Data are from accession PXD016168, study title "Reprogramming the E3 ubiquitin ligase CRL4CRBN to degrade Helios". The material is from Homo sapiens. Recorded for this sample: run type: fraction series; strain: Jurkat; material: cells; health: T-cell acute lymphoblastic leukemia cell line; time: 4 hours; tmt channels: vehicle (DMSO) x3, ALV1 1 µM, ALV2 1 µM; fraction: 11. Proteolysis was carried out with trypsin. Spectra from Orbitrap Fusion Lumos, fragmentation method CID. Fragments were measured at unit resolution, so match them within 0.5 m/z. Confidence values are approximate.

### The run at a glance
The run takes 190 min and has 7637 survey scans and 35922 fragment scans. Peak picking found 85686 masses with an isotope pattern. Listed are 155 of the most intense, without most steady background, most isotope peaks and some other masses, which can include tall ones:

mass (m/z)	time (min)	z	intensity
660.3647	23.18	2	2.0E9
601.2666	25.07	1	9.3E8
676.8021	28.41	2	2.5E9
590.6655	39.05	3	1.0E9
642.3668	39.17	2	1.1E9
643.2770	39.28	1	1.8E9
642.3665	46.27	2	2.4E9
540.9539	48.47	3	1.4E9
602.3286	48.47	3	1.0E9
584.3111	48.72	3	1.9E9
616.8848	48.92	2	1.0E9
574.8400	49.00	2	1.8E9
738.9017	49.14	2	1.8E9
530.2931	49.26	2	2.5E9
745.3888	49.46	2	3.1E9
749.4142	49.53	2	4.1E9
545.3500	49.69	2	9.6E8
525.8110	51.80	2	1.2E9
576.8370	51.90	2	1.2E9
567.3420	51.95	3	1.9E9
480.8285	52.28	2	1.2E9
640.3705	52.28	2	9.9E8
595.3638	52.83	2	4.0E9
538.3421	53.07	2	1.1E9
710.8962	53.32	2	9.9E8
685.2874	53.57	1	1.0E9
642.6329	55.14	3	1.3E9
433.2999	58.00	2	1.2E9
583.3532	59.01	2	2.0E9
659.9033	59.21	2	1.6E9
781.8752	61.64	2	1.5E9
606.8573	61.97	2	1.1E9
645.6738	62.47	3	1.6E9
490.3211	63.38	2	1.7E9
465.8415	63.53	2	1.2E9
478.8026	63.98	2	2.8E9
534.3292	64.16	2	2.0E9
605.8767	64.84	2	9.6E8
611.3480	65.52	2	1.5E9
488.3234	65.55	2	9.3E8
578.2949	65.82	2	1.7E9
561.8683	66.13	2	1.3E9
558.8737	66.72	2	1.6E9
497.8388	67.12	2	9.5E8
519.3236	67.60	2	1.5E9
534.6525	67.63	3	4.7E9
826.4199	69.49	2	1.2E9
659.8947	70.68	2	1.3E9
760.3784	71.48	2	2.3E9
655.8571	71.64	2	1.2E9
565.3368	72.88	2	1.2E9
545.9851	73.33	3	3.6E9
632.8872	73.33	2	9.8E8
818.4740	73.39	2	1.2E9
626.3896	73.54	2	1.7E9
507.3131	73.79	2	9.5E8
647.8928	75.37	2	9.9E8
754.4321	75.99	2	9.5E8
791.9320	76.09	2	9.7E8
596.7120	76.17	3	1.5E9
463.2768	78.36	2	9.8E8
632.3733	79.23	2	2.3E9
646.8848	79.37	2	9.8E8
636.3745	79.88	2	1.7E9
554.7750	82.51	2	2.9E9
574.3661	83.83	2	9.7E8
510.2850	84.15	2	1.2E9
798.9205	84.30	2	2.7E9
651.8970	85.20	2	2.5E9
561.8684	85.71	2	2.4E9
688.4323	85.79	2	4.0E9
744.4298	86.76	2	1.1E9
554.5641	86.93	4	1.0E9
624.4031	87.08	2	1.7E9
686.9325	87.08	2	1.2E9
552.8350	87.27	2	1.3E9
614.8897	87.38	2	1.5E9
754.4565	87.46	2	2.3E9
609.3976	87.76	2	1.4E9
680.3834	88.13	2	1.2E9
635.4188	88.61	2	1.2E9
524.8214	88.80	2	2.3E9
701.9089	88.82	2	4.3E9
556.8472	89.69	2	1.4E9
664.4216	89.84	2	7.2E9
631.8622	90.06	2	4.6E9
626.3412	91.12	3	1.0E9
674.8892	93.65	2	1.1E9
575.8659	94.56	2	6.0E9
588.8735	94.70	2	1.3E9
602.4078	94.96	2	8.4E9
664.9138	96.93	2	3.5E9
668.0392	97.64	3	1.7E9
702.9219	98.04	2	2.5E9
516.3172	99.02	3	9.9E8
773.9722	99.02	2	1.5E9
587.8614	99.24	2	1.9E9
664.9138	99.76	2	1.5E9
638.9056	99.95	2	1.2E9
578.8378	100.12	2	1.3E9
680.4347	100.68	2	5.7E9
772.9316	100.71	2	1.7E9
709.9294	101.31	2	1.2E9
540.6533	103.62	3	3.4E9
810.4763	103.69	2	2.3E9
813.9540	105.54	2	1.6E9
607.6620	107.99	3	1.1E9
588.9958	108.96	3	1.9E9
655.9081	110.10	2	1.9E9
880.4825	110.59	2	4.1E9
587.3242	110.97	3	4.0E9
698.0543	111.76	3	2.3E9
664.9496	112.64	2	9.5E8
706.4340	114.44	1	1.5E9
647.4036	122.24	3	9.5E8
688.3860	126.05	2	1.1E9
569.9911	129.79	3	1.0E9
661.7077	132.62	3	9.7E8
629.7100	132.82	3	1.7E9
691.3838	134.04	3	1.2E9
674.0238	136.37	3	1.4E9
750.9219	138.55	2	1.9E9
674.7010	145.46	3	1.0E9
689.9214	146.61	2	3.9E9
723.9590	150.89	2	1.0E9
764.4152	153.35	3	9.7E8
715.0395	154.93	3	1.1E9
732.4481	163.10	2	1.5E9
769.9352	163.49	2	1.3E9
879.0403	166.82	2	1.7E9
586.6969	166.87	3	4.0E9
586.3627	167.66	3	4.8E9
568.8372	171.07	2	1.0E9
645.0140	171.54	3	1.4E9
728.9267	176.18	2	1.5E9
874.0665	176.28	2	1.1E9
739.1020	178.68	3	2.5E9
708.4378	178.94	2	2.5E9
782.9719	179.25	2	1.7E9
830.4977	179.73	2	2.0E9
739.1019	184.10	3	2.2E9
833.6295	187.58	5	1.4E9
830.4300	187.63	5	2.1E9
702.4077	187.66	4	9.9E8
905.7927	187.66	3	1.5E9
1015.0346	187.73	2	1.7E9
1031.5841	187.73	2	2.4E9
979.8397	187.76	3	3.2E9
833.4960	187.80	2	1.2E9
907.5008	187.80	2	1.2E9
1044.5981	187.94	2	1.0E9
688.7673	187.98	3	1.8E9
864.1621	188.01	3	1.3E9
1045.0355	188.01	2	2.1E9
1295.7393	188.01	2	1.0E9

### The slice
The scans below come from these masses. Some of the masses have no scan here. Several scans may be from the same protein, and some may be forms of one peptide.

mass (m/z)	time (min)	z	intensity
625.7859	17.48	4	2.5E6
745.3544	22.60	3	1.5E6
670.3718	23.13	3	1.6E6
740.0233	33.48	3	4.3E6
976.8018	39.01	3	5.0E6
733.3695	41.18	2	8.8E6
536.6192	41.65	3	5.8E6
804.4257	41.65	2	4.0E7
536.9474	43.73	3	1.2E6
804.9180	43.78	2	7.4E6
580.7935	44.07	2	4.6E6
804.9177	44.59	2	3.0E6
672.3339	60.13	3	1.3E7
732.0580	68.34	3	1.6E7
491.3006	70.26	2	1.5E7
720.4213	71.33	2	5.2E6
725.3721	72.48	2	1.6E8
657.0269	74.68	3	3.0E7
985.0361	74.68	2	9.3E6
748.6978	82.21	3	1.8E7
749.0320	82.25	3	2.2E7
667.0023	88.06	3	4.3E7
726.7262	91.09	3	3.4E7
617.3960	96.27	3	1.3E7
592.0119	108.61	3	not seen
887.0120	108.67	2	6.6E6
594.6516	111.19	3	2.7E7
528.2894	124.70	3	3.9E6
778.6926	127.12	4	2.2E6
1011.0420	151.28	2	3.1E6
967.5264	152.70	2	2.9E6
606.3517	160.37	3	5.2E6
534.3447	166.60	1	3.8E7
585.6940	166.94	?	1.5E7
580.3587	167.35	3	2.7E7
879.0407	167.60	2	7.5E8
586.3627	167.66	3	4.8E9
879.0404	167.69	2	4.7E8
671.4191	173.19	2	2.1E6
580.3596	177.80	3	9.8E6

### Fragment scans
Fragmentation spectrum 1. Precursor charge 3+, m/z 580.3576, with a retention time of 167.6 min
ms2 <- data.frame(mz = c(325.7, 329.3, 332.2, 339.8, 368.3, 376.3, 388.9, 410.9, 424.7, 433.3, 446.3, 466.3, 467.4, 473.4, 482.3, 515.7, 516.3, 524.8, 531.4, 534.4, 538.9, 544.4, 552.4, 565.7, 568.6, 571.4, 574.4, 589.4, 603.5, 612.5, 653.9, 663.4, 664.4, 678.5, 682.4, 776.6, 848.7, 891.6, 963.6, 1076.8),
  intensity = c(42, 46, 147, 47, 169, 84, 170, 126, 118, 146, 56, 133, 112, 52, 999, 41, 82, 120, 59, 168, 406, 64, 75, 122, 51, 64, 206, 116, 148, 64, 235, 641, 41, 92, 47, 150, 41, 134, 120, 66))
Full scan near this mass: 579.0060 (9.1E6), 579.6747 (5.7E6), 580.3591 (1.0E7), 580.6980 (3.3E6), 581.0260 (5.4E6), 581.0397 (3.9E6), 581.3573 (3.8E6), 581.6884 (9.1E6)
Fragment assignments:
mz,ion
482.3,b7^2
663.4,y4
538.9,b8^2
653.9,b10^2
574.4,p-H2O^3
388.9,y5^2
368.3,b5^2
776.6,y5
603.5,b9-H2O^2
332.2,y4^2
433.3,y2
891.6,y6
466.3,b2
963.6,b7
424.7,b6^2
678.5,b4
376.3,y1
516.3,y3
1076.8,b8
612.5,b9^2
531.4,y8^2
446.3,y6^2
473.4,b7-H2O^2
339.8,b4^2
682.4,b11^2
329.3,b1
848.7,b6
664.4,y4 13C
What it could be:
- (tmt)-VHLVGIDIFT(-h2o)GK(tmt) - favoured
Source protein: Eukaryotic translation initiation factor 5A-1 (EIF5A, P63241) (or a close relative), if the peptide is right

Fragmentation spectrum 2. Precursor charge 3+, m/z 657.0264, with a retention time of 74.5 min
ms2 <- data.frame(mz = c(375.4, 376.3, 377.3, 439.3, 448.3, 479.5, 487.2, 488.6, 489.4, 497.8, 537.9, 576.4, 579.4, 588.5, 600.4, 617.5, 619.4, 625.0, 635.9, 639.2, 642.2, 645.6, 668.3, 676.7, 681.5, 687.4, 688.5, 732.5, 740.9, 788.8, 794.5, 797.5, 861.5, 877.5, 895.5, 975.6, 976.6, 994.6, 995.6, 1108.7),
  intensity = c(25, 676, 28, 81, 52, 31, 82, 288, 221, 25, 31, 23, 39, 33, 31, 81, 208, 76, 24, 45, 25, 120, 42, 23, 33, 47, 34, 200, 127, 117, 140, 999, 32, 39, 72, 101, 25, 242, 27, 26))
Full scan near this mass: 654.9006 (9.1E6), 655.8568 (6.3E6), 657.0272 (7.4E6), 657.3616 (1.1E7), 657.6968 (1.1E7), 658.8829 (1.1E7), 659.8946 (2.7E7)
Fragment assignments:
mz,ion
797.5,b12^2
376.3,y1
994.6,b7
489.4,y2
619.4,b9^2
732.5,y4
794.5,b5
740.9,b11^2
975.6,y6
617.5,y3
439.3,b6-H2O^2
895.5,b6
448.3,b6^2
877.5,b6-H2O
579.4,y8-H2O^2
588.5,y8^2
681.5,b4
861.5,y5
537.9,y7^2
600.4,y3-NH3
377.3,y1 13C
995.6,b7 13C
1108.7,b8
497.8,b7^2
635.9,y9-H2O^2
What it could be:
- (tmt)-SYSNITVNEDQIK(tmt) - secure
Source protein: A-kinase anchor protein 9 (AKAP9, Q99996)

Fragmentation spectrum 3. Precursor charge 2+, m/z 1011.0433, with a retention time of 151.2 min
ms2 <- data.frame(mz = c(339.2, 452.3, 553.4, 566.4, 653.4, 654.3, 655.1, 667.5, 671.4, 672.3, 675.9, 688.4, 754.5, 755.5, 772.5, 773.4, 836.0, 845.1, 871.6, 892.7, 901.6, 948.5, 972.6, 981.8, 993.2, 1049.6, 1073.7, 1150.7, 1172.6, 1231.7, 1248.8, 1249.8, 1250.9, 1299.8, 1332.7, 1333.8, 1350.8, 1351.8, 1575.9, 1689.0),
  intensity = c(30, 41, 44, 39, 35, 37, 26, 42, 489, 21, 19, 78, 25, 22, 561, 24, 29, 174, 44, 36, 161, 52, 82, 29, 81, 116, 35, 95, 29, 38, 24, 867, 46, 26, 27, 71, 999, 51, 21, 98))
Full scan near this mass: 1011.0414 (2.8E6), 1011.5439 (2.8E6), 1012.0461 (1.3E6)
Fragment assignments:
mz,ion
1350.8,b11
1249.8,b10
772.5,y7
671.4,y6
1049.6,b8
1689.0,b14
1150.7,b9
972.6,y9
688.4,b5
948.5,b7
1351.8,b11 13C
1250.9,b10 13C
871.6,y8
1231.7,b10-H2O
654.3,y6-NH3
1073.7,y10
653.4,y6-H2O
1332.7,b11-H2O
754.5,y7-H2O
773.4,y7 13C
1575.9,b13
672.3,y6 13C
What it could be:
- (tmt)-LSGSNPYTTVTPQIINS - secure
Source protein: Alpha-actinin-4 (ACTN4, O43707)

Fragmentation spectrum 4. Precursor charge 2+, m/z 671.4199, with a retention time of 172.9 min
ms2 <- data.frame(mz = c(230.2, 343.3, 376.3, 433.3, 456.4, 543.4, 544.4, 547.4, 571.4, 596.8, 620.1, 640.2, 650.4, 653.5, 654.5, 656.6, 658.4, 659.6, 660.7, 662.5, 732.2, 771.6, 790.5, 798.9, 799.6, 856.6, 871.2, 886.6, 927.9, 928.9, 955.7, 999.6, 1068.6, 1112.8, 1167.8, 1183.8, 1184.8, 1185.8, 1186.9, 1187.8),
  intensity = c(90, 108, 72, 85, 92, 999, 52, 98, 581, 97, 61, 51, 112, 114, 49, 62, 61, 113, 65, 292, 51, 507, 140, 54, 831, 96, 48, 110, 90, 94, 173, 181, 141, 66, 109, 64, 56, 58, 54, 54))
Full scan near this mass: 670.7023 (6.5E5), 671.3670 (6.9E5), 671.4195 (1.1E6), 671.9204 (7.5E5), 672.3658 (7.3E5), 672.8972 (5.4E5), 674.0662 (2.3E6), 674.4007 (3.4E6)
Fragment assignments:
mz,ion
543.4,y5
799.6,b5
571.4,b3
771.6,y7
662.5,p-H2O^2
999.6,y9
955.7,b7
1068.6,b8
886.6,y8
1167.8,b9
343.3,b1
856.6,b6
456.4,b2
656.6,a4
658.4,y6
544.4,y5 13C
What it could be:
- (tmt)-LLDIDGVLVR - secure
Source protein: Haloacid dehalogenase-like hydrolase domain-containing 5 (HDHD5, Q9BXW7)

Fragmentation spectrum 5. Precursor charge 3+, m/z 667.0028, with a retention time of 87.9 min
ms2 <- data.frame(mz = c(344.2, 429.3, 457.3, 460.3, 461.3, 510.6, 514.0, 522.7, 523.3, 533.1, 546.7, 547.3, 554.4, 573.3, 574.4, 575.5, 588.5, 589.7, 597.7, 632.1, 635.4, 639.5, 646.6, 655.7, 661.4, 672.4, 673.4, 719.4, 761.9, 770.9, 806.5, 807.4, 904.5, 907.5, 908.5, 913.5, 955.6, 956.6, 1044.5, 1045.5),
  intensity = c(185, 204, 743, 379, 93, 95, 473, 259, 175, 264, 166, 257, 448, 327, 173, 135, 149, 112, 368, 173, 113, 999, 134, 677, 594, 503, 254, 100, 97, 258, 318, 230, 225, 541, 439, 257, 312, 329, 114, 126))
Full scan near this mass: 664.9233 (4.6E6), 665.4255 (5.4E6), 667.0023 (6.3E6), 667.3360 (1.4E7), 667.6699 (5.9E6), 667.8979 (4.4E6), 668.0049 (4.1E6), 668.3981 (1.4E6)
Fragment assignments:
mz,ion
661.4,p-H2O^3
907.5,y8
672.4,b4
514.0,y13^3 or y9-H2O^2
460.3,y4 or b2
597.7,b8^2
573.3,b3
806.5,y7
955.6,b6
522.7,y9^2
770.9,y13^2 or b11^2
673.4,b4 13C
344.2,y3-NH3
632.1,b9-H2O^2
588.5,y5 or b8-H2O^2
1044.5,y9
719.4,y6
What it could be:
- (tmt)-DDIVPWHTSMQVADR - secure
Source protein: Palmitoyl-protein thioesterase ABHD10, mitochondrial (ABHD10, Q9NUJ1)

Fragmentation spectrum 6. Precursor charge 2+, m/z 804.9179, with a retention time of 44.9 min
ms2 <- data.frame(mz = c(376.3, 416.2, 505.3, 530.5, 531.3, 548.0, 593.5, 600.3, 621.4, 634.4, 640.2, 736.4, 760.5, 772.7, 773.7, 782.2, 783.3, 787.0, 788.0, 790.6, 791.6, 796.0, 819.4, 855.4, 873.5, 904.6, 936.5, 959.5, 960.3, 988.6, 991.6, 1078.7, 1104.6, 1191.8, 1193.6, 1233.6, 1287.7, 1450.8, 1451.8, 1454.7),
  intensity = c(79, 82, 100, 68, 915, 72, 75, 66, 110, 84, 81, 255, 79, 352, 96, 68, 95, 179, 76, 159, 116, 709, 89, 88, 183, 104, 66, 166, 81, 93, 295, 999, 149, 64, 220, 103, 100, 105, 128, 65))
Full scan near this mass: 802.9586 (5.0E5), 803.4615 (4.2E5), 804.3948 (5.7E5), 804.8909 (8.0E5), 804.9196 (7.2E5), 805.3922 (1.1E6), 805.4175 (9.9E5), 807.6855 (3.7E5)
Fragment assignments:
mz,ion
1078.7,y8
531.3,b2
796.0,p-H2O^2
991.6,y7
1193.6,y9
790.6,y5
1104.6,b8
904.6,y6
1233.6,b9
505.3,y2
819.4,b5
634.4,y3
416.2,b1
376.3,y1
600.3,b3-H2O
What it could be:
- (tmt)-WN(deam)SSNGVEEK(tmt) - secure
Source protein: Telomeric repeat-binding factor 2 (TERF2, Q15554)

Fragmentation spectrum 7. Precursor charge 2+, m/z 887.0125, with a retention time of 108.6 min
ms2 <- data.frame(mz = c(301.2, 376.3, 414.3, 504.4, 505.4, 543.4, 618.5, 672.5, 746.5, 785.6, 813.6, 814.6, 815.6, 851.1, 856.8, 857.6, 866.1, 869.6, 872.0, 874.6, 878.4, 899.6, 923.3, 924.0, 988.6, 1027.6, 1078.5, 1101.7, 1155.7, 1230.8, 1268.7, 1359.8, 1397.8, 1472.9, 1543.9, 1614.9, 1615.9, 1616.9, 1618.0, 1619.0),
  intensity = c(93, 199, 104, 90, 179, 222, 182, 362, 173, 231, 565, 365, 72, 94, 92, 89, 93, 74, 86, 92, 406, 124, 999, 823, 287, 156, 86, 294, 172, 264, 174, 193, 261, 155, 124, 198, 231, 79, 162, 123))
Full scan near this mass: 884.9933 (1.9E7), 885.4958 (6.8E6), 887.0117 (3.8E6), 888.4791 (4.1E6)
Fragment assignments:
mz,ion
878.4,p-H2O^2
672.5,b4
1101.7,y7
988.6,y6
1230.8,y8
1397.8,b10
785.6,b5
543.4,b3
376.3,y1
1359.8,y9
618.5,y3
505.4,y2
1268.7,b9
746.5,y4
1155.7,b8
1027.6,b7
1472.9,y10
899.6,b6
414.3,b2
301.2,b1
874.6,y5
What it could be:
- (tmt)-ALEELNQQLEK(tmt) - secure
Source protein: Coiled-coil domain-containing protein 34 (CCDC34, Q96HJ3)

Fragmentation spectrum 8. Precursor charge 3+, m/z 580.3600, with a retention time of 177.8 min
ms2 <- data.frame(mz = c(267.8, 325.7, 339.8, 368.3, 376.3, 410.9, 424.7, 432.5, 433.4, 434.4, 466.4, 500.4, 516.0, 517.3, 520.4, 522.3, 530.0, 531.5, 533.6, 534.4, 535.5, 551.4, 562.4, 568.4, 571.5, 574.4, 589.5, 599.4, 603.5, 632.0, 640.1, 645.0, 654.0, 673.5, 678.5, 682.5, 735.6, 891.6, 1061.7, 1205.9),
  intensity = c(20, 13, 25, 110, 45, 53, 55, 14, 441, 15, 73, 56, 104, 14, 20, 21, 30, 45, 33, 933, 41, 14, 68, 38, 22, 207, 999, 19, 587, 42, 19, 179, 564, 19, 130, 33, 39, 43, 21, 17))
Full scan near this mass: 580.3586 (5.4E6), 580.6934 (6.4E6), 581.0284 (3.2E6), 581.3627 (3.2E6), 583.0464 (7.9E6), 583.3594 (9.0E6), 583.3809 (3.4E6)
Fragment assignments:
mz,ion
534.4,y3
603.5,b9^2
654.0,b10^2
433.4,y2
574.4,p-H2O^3
645.0,b10-H2O^2
678.5,b4
368.3,b5^2
466.4,b2
424.7,b6^2
376.3,y1
531.5,y8^2
891.6,y6
535.5,y3 13C
735.6,b5
682.5,b11^2
530.0,b8^2
339.8,b4^2
1061.7,y8
522.3,y8-H2O^2
267.8,y3^2
1205.9,b9
434.4,y2 13C
551.4,a3
What it could be:
- (tmt)-VHLVGID(-h2o)IFTGK(tmt) - probable
Source protein: Eukaryotic translation initiation factor 5A-1 (EIF5A, P63241) (or a close relative)

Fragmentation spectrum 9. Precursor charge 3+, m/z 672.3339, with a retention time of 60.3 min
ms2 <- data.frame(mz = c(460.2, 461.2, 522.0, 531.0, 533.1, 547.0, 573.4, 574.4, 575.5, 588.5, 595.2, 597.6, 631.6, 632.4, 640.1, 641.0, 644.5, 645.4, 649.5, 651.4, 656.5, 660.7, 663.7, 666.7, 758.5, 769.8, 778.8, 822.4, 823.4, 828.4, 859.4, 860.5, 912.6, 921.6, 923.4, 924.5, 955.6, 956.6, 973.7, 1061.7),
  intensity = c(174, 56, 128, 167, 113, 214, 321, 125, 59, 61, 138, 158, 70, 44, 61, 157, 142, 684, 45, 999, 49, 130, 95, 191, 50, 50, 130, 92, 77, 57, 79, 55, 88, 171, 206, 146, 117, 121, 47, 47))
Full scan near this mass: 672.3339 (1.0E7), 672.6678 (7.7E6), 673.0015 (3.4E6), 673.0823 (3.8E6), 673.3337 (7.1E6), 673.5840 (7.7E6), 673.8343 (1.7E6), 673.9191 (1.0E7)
Relative to scan 5, this peptide measures about 15.99 Da heavier. Recurring here: that scan's b3, b6 and b8^2. Shifted by that mass, divided by the ion's charge: that scan's y7 to 822.4, y8 to 923.4, y9^2 to 531.0.
Fragment assignments:
mz,ion
573.4,b3
547.0,b7^2
923.4,y8
666.7,p-H2O^3
460.2,y4 or b2
531.0,y9^2
597.6,b8^2
641.0,b9^2
924.5,y8 13C
644.5,a4
778.8,y13^2 or b11^2
522.0,y9-H2O^2
574.4,b3 13C
955.6,b6
822.4,y7
What it could be:
- (tmt)-DDIVPWHTSM(ox)QVADR - secure
Source protein: Palmitoyl-protein thioesterase ABHD10, mitochondrial (ABHD10, Q9NUJ1)

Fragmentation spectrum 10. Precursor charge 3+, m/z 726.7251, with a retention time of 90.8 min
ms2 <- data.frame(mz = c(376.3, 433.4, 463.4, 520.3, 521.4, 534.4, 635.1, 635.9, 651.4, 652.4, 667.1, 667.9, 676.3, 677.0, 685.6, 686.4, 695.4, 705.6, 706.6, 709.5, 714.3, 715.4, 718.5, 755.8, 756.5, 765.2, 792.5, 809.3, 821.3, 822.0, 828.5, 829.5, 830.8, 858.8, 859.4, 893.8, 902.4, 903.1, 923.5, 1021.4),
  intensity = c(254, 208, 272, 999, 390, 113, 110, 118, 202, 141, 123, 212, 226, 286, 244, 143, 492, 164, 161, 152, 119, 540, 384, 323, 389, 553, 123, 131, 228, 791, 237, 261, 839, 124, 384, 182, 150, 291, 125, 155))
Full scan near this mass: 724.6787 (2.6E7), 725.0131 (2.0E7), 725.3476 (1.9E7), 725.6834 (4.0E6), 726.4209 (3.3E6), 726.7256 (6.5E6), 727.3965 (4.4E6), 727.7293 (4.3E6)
Fragment assignments:
mz,ion
520.3,y3
715.4,b5
521.4,y3 13C
463.4,y2 or b7^2
376.3,y1
685.6,b11^2
828.5,b6
651.4,y4
858.8,b15^2
635.1,b10^2
What it could be:
- (tmt)-HGFSGIPITETGTMGSK(tmt) - secure
Source protein: Inosine-5'-monophosphate dehydrogenase 1 (IMPDH1, P20839)

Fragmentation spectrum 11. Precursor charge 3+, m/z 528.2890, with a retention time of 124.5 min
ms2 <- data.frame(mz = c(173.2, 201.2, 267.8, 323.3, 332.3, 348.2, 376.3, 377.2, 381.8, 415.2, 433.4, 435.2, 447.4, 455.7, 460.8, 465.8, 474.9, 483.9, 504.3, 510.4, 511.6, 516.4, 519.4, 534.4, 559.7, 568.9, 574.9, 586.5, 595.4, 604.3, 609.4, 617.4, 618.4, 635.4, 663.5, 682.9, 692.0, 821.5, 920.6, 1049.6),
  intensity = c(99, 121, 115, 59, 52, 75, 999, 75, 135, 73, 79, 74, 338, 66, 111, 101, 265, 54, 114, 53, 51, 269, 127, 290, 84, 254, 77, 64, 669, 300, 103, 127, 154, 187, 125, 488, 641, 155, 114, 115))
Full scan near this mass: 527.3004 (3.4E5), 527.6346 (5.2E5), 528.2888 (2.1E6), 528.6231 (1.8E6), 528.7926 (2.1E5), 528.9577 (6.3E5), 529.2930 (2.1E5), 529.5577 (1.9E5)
Fragment assignments:
mz,ion
376.3,y1
595.4,b11-H2O^2
447.4,y2
604.3,b11^2
534.4,y3
516.4,y3-H2O or b9-H2O^2
568.9,b10^2
663.5,b6
267.8,y3^2
1049.6,b9
920.6,y6
460.8,y6^2
559.7,b10-H2O^2
433.4,a4
377.2,y1 13C
323.3,b6-H2O^2
332.3,b6^2
What it could be:
- (ac)-M(ox)IASTTMVRSAK(tmt) - uncertain
Source protein: Isoform 4 of Minichromosome maintenance domain-containing protein 2 (MCMDC2, Q4G0Z9-4), if the peptide is right

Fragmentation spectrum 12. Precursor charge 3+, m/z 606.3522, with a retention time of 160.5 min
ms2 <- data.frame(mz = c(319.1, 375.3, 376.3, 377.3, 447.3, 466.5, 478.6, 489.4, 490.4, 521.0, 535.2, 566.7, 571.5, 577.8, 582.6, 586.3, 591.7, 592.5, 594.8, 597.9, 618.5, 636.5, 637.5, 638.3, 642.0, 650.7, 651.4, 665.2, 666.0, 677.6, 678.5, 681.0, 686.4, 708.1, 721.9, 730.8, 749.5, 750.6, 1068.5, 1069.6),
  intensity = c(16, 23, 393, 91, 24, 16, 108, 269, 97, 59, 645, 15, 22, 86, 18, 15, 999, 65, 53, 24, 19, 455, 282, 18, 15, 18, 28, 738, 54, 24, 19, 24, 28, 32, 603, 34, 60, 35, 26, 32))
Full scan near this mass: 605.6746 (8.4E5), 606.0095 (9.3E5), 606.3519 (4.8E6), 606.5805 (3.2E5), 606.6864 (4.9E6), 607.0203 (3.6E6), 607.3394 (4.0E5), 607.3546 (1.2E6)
Fragment assignments:
mz,ion
591.7,b9^2
665.2,b10^2
535.2,b8^2
721.9,b11^2
636.5,y3
376.3,y1
489.4,y2
478.6,b7^2
490.4,y2 13C
377.3,y1 13C
749.5,y4
750.6,y4 13C
1068.5,b8
375.3,y4^2
What it could be:
- (tmt)-HVEGGMDLIFLK(tmt) - secure
Source protein: Chromodomain-helicase-DNA-binding protein 6 (CHD6, Q8TD26)

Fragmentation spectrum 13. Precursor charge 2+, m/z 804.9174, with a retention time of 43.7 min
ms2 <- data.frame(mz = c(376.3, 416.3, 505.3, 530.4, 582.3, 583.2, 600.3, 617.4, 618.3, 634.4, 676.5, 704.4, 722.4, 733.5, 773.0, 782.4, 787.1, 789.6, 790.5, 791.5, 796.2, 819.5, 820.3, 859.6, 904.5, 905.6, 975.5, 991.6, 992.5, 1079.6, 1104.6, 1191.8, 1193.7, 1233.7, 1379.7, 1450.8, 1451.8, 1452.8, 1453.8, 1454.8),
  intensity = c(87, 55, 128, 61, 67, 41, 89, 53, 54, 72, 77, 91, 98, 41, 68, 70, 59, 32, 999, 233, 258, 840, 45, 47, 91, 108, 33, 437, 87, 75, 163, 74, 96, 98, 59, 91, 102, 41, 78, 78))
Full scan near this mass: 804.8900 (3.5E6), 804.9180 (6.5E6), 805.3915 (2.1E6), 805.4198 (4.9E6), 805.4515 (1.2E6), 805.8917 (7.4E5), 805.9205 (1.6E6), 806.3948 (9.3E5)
Same precursor as scan 6. A modification may sit on another residue here, which would move the fragments between the two sites. The peaks in common include that scan's b5, b8, b9, y1, y2, y3, y5 and y9.
Fragment assignments:
mz,ion
790.5,y5
819.5,b5
796.2,p-H2O^2
791.5,y5 13C
1104.6,b8
505.3,y2
905.6,y6
1233.7,b9
1193.7,y9
704.4,b4
600.3,b3-NH3
376.3,y1
676.5,a4
1079.6,y8
634.4,y3
530.4,b2
416.3,b1
859.6,b6-NH3
820.3,b5 13C
733.5,y4
What it could be:
- (tmt)-WNSSN(deam)GVEEK(tmt) - secure
Source protein: Telomeric repeat-binding factor 2 (TERF2, Q15554)

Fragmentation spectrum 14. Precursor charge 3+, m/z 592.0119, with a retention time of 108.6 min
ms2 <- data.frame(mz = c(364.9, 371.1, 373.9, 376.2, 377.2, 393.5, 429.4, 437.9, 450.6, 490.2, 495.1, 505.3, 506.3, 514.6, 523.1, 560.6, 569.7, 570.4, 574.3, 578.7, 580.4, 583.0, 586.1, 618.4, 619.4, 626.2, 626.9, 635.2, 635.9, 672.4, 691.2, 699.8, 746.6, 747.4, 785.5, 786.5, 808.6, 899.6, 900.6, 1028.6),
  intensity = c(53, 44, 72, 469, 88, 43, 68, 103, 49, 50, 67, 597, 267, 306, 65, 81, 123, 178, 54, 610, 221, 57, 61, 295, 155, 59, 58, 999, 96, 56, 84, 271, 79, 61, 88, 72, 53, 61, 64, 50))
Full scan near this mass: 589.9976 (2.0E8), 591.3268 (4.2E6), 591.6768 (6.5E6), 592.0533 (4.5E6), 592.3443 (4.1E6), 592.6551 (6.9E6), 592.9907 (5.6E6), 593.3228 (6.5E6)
Fragment assignments:
mz,ion
635.2,b9^2
578.7,b8^2
505.3,y2
376.2,y1
514.6,b7^2
618.4,y3
699.8,b10^2
506.3,y2 13C
619.4,y3 13C
437.9,y5^2
377.2,y1 13C
785.5,b5
746.6,y4
373.9,y4^2
495.1,y6^2
899.6,b6
672.4,b4
393.5,b5^2
What it could be:
- (tmt)-ALEELNQQLEK(tmt) via the M+1 peak - probable
- (tmt)-ALEELN(deam)QQLEK(tmt) - outside chance
The 1 Da shift has two readings: isotope or deamidation.
Source protein: Coiled-coil domain-containing protein 34 (CCDC34, Q96HJ3)

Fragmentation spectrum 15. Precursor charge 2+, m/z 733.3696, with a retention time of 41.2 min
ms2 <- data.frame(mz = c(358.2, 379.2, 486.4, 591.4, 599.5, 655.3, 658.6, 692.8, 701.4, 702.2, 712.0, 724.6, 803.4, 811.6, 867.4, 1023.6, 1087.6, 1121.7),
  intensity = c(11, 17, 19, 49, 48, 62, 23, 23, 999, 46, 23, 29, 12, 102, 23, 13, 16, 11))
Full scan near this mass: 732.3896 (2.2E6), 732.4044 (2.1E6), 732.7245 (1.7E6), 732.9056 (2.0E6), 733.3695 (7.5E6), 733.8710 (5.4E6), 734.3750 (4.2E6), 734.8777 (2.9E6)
Fragment assignments:
mz,ion
811.6,b5
655.3,y5
599.5,b3
724.6,p-H2O^2
867.4,y7
486.4,b2
379.2,y3
1087.6,b7
What it could be:
- (tmt)-QQLPDM(ox)EFGR - secure
Source protein: Peptidylprolyl isomerase domain and WD repeat-containing protein 1 (PPWD1, Q96BP3)

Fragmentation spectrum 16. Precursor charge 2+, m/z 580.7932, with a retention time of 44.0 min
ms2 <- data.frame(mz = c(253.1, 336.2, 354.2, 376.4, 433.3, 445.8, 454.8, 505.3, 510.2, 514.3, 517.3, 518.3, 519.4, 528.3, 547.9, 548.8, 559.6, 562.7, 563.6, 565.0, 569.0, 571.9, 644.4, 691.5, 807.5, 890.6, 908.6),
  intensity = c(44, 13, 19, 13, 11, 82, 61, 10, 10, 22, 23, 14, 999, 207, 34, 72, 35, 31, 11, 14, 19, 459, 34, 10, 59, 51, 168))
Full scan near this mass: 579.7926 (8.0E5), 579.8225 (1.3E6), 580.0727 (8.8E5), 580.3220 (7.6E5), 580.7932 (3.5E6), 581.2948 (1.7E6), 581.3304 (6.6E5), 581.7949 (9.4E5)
Fragment assignments: nothing assigned
What it could be: unidentified

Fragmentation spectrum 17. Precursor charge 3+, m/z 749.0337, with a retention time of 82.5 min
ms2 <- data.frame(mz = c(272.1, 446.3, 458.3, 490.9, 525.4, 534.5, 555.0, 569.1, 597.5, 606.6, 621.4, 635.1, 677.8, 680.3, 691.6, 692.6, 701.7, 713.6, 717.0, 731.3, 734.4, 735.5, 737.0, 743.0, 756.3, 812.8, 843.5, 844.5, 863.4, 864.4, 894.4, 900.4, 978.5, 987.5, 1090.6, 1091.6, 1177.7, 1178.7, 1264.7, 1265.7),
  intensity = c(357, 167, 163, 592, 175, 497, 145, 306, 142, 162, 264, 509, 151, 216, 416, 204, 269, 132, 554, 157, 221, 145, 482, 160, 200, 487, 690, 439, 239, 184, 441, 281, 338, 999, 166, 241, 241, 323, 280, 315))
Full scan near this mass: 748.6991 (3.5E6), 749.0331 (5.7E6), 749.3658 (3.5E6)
Fragment assignments:
mz,ion
987.5,b16^2
843.5,b5
490.9,b6^2
635.1,b10^2
534.5,b7^2
812.8,b13^2
894.4,b14^2
844.5,b5 13C
691.6,b11^2
272.1,y2
900.4,y16^2
1264.7,y12
701.7,y13^2
621.4,y5
1177.7,y11
863.4,y7
734.4,y6
680.3,b4
756.3,b12^2
446.3,b2
1090.6,y10
458.3,y4
606.6,b9^2
743.0,p-H2O^3
597.5,b9-H2O^2
What it could be:
- (tmt)-TDSFYHSSGGLELYGEPR via the M+1 peak - secure
Source protein: A-kinase anchor protein 9 (AKAP9, Q99996)

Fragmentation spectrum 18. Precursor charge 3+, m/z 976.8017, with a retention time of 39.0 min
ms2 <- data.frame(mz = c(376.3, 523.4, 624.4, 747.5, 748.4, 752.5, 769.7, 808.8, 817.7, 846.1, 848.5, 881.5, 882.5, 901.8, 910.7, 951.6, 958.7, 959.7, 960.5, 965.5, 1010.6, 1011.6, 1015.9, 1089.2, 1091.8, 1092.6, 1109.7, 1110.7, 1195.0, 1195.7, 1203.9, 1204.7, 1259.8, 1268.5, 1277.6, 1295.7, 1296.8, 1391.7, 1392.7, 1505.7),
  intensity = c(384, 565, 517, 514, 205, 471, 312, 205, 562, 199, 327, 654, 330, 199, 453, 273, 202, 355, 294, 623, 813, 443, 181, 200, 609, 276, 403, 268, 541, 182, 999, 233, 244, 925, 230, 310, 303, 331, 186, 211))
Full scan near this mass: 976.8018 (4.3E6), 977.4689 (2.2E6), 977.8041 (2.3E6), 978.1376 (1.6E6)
Fragment assignments:
mz,ion
1203.9,b20^2
1010.6,y6
881.5,y5
1091.8,y17^2
523.4,y2
817.7,b13^2
624.4,y3
747.5,b5
752.5,y4
910.7,b15^2
1011.6,y6 13C
1109.7,y7
376.3,y1
1391.7,b11
882.5,y5 13C
848.5,b6
769.7,y11^2
1295.7,y9
1296.8,y9 13C
1110.7,y7 13C
1505.7,b12
748.4,b5 13C
1089.2,b18^2
846.1,b14^2
1392.7,b11 13C
1015.9,b17-H2O^2 or b17-NH3^2
What it could be:
- (tmt)-NSSTQTQN(deam)GNENQGEVEEQTFK(tmt) - favoured
- (tmt)-NSSTQTQNGN(deam)ENQGEVEEQTFK(tmt) - outside chance
- (tmt)-NSSTQTQNGNEN(deam)QGEVEEQTFK(tmt) - outside chance
- (tmt)-NSSTQTQ(deam)NGNENQGEVEEQTFK(tmt) - outside chance
These differ only in where the modification sits.
Source protein: A-kinase anchor protein 9 (AKAP9, Q99996)

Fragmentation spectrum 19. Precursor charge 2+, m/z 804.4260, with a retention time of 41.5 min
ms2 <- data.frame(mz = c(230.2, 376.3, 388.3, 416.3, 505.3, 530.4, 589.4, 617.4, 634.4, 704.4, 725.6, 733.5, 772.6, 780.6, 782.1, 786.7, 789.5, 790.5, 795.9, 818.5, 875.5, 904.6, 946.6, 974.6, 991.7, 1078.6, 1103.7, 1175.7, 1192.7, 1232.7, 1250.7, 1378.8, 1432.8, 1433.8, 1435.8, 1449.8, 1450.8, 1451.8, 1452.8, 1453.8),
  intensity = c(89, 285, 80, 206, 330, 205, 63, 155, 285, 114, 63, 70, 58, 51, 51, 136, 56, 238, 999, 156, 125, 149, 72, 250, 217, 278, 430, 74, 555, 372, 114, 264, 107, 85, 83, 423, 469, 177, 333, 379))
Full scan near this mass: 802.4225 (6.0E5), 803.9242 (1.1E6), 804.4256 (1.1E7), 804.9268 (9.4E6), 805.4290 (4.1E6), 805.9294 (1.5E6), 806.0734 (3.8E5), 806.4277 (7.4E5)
Against scan 13, the neutral mass is about 0.98 Da lighter. Recurring here: that scan's b1, b2, b4, y1, y2, y3, y4 and y5.
Fragment assignments:
mz,ion
795.9,p-H2O^2
1192.7,y9
1103.7,b8
1232.7,b9
505.3,y2
634.4,y3
376.3,y1
1078.6,y8
974.6,b7
790.5,y5
991.7,y7
416.3,b1
530.4,b2
818.5,b5
617.4,b3
904.6,y6
875.5,b6
704.4,b4
388.3,a1
1175.7,y9-NH3
946.6,a7
733.5,y4
589.4,a3
772.6,y5-H2O
What it could be:
- (tmt)-WNSSNGVEEK(tmt) - secure
Source protein: Telomeric repeat-binding factor 2 (TERF2, Q15554)

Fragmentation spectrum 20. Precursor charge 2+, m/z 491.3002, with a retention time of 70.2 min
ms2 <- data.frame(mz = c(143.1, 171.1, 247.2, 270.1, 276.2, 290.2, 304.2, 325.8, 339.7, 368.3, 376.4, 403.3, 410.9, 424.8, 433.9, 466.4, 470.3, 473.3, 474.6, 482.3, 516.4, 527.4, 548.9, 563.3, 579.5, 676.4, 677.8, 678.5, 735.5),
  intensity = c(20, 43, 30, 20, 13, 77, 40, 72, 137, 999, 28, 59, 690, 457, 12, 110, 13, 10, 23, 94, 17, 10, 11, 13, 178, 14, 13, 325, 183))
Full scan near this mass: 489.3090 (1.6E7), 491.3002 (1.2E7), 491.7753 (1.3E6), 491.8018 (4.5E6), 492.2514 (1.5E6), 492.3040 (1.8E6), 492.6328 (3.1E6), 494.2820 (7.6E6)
Relative to scan 8, this peptide measures about 757.47 Da lighter. Shared peaks include that scan's b2, b4, b4^2, b5, b5^2 and b6^2. Moved by the same mass: scan 8's y8 to 304.2 (y3 here).
Fragment assignments:
mz,ion
368.3,b5^2
424.8,b6^2
678.5,b4
735.5,b5
579.5,b3
339.7,b4^2
466.4,b2
482.3,p-H2O^2
403.3,y4
304.2,y3
247.2,y2
What it could be:
- (tmt)-VHLVGID - secure
Source protein: Eukaryotic translation initiation factor 5A-1 (EIF5A, P63241) (or a close relative)

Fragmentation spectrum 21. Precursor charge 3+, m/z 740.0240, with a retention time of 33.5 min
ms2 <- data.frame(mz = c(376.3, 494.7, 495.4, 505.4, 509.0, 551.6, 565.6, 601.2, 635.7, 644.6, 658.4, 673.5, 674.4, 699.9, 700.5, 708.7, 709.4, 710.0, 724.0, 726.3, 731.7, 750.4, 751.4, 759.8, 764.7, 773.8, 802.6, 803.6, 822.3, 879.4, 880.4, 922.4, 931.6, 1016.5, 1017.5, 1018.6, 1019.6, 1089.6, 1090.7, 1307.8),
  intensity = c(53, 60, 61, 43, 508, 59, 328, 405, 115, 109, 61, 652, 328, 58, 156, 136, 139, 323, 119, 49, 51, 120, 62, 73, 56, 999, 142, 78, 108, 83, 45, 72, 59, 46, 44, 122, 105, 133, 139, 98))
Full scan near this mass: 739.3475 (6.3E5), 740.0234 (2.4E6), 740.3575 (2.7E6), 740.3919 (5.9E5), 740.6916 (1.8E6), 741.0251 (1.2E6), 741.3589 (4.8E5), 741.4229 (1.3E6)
Fragment assignments:
mz,ion
773.8,b11^2
673.5,y4
509.0,b6^2
601.2,b8^2
565.6,b7^2
674.4,y4 13C
802.6,y5
708.7,b10^2
1089.6,y8
1018.6,y7
750.4,b4
635.7,b9-H2O^2
644.6,b9^2
822.3,b12^2
879.4,b5
803.6,y5 13C
751.4,b4 13C
931.6,y6
699.9,b10-H2O^2
376.3,y1
1016.5,b6
880.4,b5 13C
505.4,y2
What it could be:
- (tmt)-NMC(cam)DEHIASEEPAEK(tmt) - secure
Source protein: H(+)/Cl(-) exchange transporter 6 (CLCN6, P51797)

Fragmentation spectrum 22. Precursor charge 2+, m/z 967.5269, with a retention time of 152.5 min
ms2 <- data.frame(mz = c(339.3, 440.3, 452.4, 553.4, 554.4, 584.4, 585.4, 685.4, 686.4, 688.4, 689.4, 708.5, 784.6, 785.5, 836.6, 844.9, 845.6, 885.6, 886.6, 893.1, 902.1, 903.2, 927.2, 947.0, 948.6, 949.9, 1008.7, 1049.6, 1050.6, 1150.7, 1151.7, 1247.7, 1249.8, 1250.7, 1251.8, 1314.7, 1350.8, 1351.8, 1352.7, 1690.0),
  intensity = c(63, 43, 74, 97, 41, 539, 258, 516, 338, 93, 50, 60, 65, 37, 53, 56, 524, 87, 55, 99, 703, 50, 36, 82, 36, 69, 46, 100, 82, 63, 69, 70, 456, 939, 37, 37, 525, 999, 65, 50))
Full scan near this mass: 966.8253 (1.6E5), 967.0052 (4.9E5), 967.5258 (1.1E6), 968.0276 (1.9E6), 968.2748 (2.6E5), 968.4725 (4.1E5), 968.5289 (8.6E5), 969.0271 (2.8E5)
Relative to scan 3, the neutral mass is about 87.03 Da lighter. Shared peaks include that scan's b5, b7, b8, b9, b10 and b11. Moved by the same mass: scan 3's y6 to 584.4 (y5 here), y7 to 685.4 (y6 here), y8 to 784.6 (y7 here), y9 to 885.6 (y8 here).
Fragment assignments:
mz,ion
584.4,y5
1350.8,b11
685.4,y6
1249.8,b10
585.4,y5 13C
1049.6,b8
688.4,b5
885.6,y8
1050.6,b8 13C
784.6,y7
1150.7,b9
886.6,y8 13C
689.4,b5 13C
785.5,b6
948.6,b7
What it could be:
- (tmt)-LSGSNPYTTVTPQIIN - probable
Source protein: Alpha-actinin-4 (ACTN4, O43707)

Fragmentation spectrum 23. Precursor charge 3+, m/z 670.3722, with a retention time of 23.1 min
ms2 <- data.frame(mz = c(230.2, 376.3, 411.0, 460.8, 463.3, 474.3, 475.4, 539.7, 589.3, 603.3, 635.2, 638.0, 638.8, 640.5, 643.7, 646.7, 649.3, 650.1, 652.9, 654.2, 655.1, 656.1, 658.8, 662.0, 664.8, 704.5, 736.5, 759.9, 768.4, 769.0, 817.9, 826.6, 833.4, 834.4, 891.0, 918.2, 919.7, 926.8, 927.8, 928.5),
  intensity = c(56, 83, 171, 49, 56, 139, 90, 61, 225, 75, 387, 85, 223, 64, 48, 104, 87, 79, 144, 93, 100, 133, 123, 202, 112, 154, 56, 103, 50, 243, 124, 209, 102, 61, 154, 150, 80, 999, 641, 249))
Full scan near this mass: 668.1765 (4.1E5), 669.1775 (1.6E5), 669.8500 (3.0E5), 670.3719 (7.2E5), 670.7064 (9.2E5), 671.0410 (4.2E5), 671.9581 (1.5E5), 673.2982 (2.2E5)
Fragment assignments:
mz,ion
589.3,y6^2
638.8,b9^2
411.0,y3^2
704.5,b4
474.3,b2
664.8,p-H2O^3
833.4,b5
376.3,y1
603.3,b3
834.4,b5 13C
539.7,y5^2
768.4,y9^2
What it could be:
- (tmt)-EDETEVQESK(tmt)K(tmt) - secure
Source protein: A-kinase anchor protein 9 (AKAP9, Q99996)

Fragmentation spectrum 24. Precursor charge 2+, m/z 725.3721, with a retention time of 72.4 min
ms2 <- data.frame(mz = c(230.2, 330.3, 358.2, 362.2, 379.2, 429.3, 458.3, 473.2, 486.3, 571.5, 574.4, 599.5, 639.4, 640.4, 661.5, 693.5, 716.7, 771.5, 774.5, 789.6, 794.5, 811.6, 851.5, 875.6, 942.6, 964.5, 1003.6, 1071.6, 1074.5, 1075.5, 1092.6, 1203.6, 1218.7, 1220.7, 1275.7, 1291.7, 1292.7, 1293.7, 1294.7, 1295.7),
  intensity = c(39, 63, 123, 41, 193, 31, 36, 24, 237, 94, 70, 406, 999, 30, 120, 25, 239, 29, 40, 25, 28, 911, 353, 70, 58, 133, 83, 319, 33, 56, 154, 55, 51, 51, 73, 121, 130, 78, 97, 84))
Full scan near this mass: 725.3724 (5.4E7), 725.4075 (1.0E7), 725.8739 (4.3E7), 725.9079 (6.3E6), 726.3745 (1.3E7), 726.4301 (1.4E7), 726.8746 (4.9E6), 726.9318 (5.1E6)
Compared with scan 15, the neutral mass is about 15.99 Da lighter. Recurring here: scan 15's b2, b3, b5 and y3. Moved by the same mass: that scan's b7 to 1071.6, y5 to 639.4, y7 to 851.5.
Fragment assignments:
mz,ion
639.4,y5
811.6,b5
599.5,b3
851.5,y7
1071.6,b7
716.7,p-H2O^2
486.3,b2
379.2,y3
1092.6,y9
964.5,y8
358.2,b1
571.5,a3
1275.7,b9
330.3,a1
942.6,b6
1075.5,y9-NH3
1218.7,b8
362.2,y3-NH3
458.3,a2
1074.5,y9-H2O
640.4,y5 13C
794.5,b5-NH3
What it could be:
- (tmt)-QQLPDMEFGR - secure
Source protein: Peptidylprolyl isomerase domain and WD repeat-containing protein 1 (PPWD1, Q96BP3)

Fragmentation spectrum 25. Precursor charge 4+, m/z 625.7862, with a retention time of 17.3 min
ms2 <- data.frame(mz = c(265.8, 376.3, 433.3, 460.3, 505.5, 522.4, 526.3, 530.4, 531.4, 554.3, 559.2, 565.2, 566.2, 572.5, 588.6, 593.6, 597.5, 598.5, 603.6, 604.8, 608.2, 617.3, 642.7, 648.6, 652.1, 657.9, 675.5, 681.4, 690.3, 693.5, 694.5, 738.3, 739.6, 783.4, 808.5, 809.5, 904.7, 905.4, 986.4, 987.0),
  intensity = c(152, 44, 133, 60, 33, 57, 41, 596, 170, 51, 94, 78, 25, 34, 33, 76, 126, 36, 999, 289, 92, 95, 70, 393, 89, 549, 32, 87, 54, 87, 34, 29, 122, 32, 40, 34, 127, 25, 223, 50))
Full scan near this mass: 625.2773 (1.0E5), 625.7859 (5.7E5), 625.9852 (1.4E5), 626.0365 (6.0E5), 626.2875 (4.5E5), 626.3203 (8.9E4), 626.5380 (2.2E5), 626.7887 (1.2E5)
Fragment assignments:
mz,ion
603.6,b13^3
530.4,y3
657.9,b14^3
986.4,b14^2
531.4,y3 13C
265.8,y3^2
433.3,y2
904.7,b13^2
739.6,b10^2
693.5,y4
681.4,y15^3
460.3,b2
376.3,y1
808.5,y5
694.5,y4 13C
588.6,y13^3
738.3,b4
What it could be:
- (tmt)-DDYDRDGNC(cam)HSQDYPGK(tmt) - secure
Source protein: Chromodomain-helicase-DNA-binding protein 6 (CHD6, Q8TD26)

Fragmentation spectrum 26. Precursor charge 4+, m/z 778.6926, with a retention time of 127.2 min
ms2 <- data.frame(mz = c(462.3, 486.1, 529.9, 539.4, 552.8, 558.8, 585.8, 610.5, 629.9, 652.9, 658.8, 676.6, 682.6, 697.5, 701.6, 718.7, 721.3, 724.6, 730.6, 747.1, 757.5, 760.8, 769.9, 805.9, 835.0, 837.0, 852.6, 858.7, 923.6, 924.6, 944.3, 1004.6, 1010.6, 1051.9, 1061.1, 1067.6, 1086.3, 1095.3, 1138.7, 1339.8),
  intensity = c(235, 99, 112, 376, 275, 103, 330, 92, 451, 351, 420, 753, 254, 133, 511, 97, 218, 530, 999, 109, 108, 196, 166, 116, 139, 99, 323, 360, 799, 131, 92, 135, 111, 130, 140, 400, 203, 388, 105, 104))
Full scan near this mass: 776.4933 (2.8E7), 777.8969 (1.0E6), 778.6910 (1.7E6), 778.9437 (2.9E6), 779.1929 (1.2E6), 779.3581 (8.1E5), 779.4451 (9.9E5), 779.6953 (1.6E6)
Fragment assignments: nothing assigned
What it could be: unidentified

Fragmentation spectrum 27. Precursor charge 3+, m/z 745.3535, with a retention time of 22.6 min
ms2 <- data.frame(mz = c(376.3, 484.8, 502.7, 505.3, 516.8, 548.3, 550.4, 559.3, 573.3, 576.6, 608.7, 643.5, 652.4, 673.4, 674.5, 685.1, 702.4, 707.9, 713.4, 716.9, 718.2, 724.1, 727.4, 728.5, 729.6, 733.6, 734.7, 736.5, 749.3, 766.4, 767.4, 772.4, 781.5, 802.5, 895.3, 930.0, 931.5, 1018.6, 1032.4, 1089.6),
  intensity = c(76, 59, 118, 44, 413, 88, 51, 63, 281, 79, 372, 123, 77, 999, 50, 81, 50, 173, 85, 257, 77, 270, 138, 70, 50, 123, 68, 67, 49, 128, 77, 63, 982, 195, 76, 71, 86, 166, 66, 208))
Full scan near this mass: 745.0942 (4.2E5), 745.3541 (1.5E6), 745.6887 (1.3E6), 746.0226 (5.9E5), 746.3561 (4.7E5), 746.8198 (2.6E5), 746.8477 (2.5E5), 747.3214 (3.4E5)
Compared with scan 21, the neutral mass is about 15.99 Da heavier. Recurring here: scan 21's y1, y2, y4, y5, y6, y7 and y8. Shifted by that mass, divided by the ion's charge: scan 21's b4 to 766.4, b5 to 895.3, b6 to 1032.4, b6^2 to 516.8, b7^2 to 573.3.
Fragment assignments:
mz,ion
673.4,y4
781.5,b11^2
516.8,b6^2
608.7,b8^2
573.3,b7^2
716.9,b10^2
1089.6,y8
802.5,y5
707.9,b10-H2O^2
1018.6,y7
766.4,b4
643.5,b9-H2O^2
931.5,y6
652.4,b9^2
767.4,b4 13C
376.3,y1
895.3,b5
930.0,b14^2
1032.4,b6
559.3,y3-NH3
772.4,b11-H2O^2
674.5,y4 13C
749.3,b4-NH3
505.3,y2
What it could be:
- (tmt)-NM(ox)C(cam)DEHIASEEPAEK(tmt) - secure
Source protein: H(+)/Cl(-) exchange transporter 6 (CLCN6, P51797)

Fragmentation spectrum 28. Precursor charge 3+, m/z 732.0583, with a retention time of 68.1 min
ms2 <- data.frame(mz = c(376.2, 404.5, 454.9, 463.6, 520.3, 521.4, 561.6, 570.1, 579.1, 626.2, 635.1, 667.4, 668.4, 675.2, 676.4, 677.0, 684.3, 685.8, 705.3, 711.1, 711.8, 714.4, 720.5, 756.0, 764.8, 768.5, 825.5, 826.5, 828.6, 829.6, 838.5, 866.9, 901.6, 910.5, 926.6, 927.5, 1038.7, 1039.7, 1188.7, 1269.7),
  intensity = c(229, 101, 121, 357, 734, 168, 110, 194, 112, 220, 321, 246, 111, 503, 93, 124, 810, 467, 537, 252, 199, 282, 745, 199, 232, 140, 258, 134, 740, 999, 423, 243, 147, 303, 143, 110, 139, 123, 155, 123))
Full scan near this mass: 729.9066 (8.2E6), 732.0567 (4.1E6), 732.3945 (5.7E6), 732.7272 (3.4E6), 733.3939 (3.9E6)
Against scan 10, this peptide measures about 16.00 Da heavier. Recurring here: that scan's b6, b10^2, b11^2, y1 and y3. Moved by the same mass, divided by the ion's charge: that scan's b15^2 to 866.9, y4 to 667.4.
Fragment assignments:
mz,ion
684.3,y11^2
828.6,b6
520.3,y3
685.8,b11^2
463.6,y2 or b7^2
635.1,b10^2
714.4,b12^2
825.5,y6
667.4,y4
866.9,b15^2
764.8,b13^2
376.2,y1
521.4,y3 13C
926.6,y7
768.5,y5
1038.7,b8
826.5,y6 13C
1269.7,y10
579.1,y9^2
668.4,y4 13C
561.6,b9-H2O^2
What it could be:
- (tmt)-HGFSGIPITETGTM(ox)GSK(tmt) - secure
Source protein: Inosine-5'-monophosphate dehydrogenase 1 (IMPDH1, P20839)

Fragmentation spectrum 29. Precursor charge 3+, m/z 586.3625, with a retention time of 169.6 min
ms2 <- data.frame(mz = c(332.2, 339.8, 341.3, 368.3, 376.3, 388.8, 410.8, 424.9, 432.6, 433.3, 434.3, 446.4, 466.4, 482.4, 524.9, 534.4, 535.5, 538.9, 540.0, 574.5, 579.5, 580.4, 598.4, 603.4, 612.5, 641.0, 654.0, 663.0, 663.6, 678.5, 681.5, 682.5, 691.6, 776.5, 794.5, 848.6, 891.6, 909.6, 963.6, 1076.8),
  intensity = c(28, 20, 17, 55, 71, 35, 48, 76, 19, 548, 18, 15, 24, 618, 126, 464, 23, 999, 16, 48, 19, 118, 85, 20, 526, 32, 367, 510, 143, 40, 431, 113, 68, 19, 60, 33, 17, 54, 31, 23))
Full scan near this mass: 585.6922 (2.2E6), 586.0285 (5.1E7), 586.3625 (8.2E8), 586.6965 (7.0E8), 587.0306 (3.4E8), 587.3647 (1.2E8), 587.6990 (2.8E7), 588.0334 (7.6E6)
Compared with scan 8, the neutral mass is about 18.01 Da heavier. The peaks in common include that scan's b2, b4, b5^2, b6^2, y1, y2 and y3. Shifted by that mass, divided by the ion's charge: that scan's b8^2 to 538.9, b9^2 to 612.5, b10^2 to 663.0, b11^2 to 691.6, y6 to 909.6.
Fragment assignments:
mz,ion
538.9,b8^2
482.4,b7^2
433.3,y2
612.5,b9^2
663.0,b10^2
534.4,y3
681.5,y4
654.0,b10-H2O^2
580.4,p-H2O^3
682.5,y4 13C
424.9,b6^2
376.3,y1
691.6,b11^2
794.5,y5
368.3,b5^2
909.6,y6
678.5,b4
848.6,b6
963.6,b7
466.4,b2
1076.8,b8
535.5,y3 13C
579.5,b3
434.3,y2 13C
What it could be:
- (tmt)-VHLVGIDIFTGK(tmt) - secure
Source protein: Eukaryotic translation initiation factor 5A-1 (EIF5A, P63241) (or a close relative)

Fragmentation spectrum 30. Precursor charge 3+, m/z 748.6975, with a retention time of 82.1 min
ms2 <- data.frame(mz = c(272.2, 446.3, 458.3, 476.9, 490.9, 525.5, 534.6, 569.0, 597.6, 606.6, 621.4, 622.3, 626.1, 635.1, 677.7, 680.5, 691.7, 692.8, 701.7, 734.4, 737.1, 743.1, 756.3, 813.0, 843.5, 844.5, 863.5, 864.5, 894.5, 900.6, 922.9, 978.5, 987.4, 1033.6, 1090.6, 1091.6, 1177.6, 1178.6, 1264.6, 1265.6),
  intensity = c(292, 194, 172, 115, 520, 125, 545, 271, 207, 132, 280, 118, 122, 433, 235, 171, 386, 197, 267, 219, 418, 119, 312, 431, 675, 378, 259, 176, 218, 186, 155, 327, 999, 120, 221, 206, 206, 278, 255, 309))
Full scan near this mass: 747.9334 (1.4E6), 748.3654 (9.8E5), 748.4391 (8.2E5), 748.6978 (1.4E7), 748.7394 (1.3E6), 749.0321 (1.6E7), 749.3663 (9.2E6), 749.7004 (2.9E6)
Fragment assignments:
mz,ion
987.4,b16^2
843.5,b5
534.6,b7^2
490.9,b6^2
635.1,b10^2
691.7,b11^2
844.5,b5 13C
756.3,b12^2
272.2,y2
621.4,y5
701.7,y13^2
863.5,y7
1264.6,y12
1090.6,y10
734.4,y6
597.6,b9-H2O^2
1177.6,y11
446.3,b2
864.5,y7 13C
458.3,y4
680.5,b4
922.9,b15^2
606.6,b9^2
1033.6,y9
743.1,p-H2O^3
622.3,y5 13C
What it could be:
- (tmt)-TDSFYHSSGGLELYGEPR - secure
Source protein: A-kinase anchor protein 9 (AKAP9, Q99996)

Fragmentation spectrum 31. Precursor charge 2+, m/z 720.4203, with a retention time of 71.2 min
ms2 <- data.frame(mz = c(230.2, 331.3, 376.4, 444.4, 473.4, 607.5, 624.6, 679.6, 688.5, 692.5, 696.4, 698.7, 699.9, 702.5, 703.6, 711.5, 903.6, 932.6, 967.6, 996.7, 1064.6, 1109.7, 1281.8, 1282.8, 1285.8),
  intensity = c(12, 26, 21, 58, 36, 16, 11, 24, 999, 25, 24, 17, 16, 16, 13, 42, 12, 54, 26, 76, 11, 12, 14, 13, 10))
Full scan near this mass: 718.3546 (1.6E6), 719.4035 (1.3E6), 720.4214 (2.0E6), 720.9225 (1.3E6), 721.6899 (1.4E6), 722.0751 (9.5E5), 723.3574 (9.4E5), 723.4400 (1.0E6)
Fragment assignments:
mz,ion
996.7,y6
444.4,b2
711.5,p-H2O^2
331.3,b1
376.4,y1
607.5,y3-NH3
624.6,y3
1064.6,b7
What it could be:
- (tmt)-TLPQM(ox)FTK(tmt) - probable
Source protein: Protein transport protein Sec24A (SEC24A, O95486)

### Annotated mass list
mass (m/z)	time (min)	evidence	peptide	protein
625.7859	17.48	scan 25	(tmt)-DDYDRDGNC(cam)HSQDYPGK(tmt)	CHD6
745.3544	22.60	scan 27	(tmt)-NM(ox)C(cam)DEHIASEEPAEK(tmt)	CLCN6
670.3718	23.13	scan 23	(tmt)-EDETEVQESK(tmt)K(tmt)	AKAP9
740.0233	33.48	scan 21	(tmt)-NMC(cam)DEHIASEEPAEK(tmt)	CLCN6
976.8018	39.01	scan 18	(tmt)-NSSTQTQN(deam)GNENQGEVEEQTFK(tmt) (site uncertain)	AKAP9
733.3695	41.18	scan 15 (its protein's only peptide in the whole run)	(tmt)-QQLPDM(ox)EFGR	PPWD1 (rests on one peptide)
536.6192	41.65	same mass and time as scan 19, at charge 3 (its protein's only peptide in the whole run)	(tmt)-WNSSNGVEEK(tmt)	TERF2 (rests on one peptide)
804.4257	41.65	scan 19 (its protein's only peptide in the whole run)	(tmt)-WNSSNGVEEK(tmt)	TERF2 (rests on one peptide)
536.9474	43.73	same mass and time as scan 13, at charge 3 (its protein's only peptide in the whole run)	(tmt)-WNSSN(deam)GVEEK(tmt)	TERF2 (rests on one peptide)
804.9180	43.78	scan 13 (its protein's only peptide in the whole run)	(tmt)-WNSSN(deam)GVEEK(tmt)	TERF2 (rests on one peptide)
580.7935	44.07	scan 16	unknown	-
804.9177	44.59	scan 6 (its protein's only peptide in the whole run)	(tmt)-WN(deam)SSNGVEEK(tmt)	TERF2 (rests on one peptide)
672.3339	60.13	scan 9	(tmt)-DDIVPWHTSM(ox)QVADR	ABHD10
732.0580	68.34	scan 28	(tmt)-HGFSGIPITETGTM(ox)GSK(tmt)	IMPDH1
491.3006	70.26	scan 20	(tmt)-VHLVGID	EIF5A (or a close relative)
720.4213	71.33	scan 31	(tmt)-TLPQM(ox)FTK(tmt)	SEC24A
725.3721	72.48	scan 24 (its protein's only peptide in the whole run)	(tmt)-QQLPDMEFGR	PPWD1 (rests on one peptide)
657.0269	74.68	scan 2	(tmt)-SYSNITVNEDQIK(tmt)	AKAP9
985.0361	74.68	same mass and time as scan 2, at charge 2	(tmt)-SYSNITVNEDQIK(tmt)	AKAP9
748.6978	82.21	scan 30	(tmt)-TDSFYHSSGGLELYGEPR	AKAP9
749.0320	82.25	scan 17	(tmt)-TDSFYHSSGGLELYGEPR via the M+1 peak	AKAP9
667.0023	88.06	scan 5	(tmt)-DDIVPWHTSMQVADR	ABHD10
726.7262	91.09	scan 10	(tmt)-HGFSGIPITETGTMGSK(tmt)	IMPDH1
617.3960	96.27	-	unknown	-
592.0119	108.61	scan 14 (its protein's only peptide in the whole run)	(tmt)-ALEELNQQLEK(tmt) via the M+1 peak	CCDC34 (rests on one peptide)
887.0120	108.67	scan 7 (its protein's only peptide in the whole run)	(tmt)-ALEELNQQLEK(tmt)	CCDC34 (rests on one peptide)
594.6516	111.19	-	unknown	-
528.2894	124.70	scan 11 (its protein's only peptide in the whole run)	(ac)-M(ox)IASTTMVRSAK(tmt) (only a guess)	MCMDC2, if the peptide is right (rests on one peptide)
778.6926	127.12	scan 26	unknown	-
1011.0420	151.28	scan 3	(tmt)-LSGSNPYTTVTPQIINS	ACTN4
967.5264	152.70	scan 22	(tmt)-LSGSNPYTTVTPQIIN	ACTN4
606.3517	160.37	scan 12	(tmt)-HVEGGMDLIFLK(tmt)	CHD6
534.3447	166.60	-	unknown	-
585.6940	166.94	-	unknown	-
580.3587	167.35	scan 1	(tmt)-VHLVGIDIFT(-h2o)GK(tmt) (uncertain)	EIF5A (or a close relative), if the peptide is right
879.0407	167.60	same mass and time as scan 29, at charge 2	(tmt)-VHLVGIDIFTGK(tmt)	EIF5A (or a close relative)
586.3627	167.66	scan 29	(tmt)-VHLVGIDIFTGK(tmt)	EIF5A (or a close relative)
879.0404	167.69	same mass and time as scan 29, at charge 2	(tmt)-VHLVGIDIFTGK(tmt)	EIF5A (or a close relative)
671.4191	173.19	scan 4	(tmt)-LLDIDGVLVR	HDHD5
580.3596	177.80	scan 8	(tmt)-VHLVGID(-h2o)IFTGK(tmt)	EIF5A (or a close relative)

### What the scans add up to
- Scans 2, 17, 18, 23 and 30: 4 peptides of A-kinase anchor protein 9 (AKAP9, Q99996). These scans cover residues 477-489, 1680-1701, 2753-2763 and 3810-3827 of its 3907 residues.
- Scans 3 and 22: 2 peptides of Alpha-actinin-4 (ACTN4, O43707). These scans cover residues 605-621 of its 911 residues.
- Scans 8, 20 and 29: 2 peptides of Eukaryotic translation initiation factor 5A-1 (EIF5A, P63241). These scans cover residues 56-67 of its 154 residues. Each could also come from a close relative. Scan 1 may belong here too.
- Scans 12 and 25: 2 peptides of Chromodomain-helicase-DNA-binding protein 6 (CHD6, Q8TD26). These scans cover residues 2031-2047 and 2293-2304 of its 2715 residues.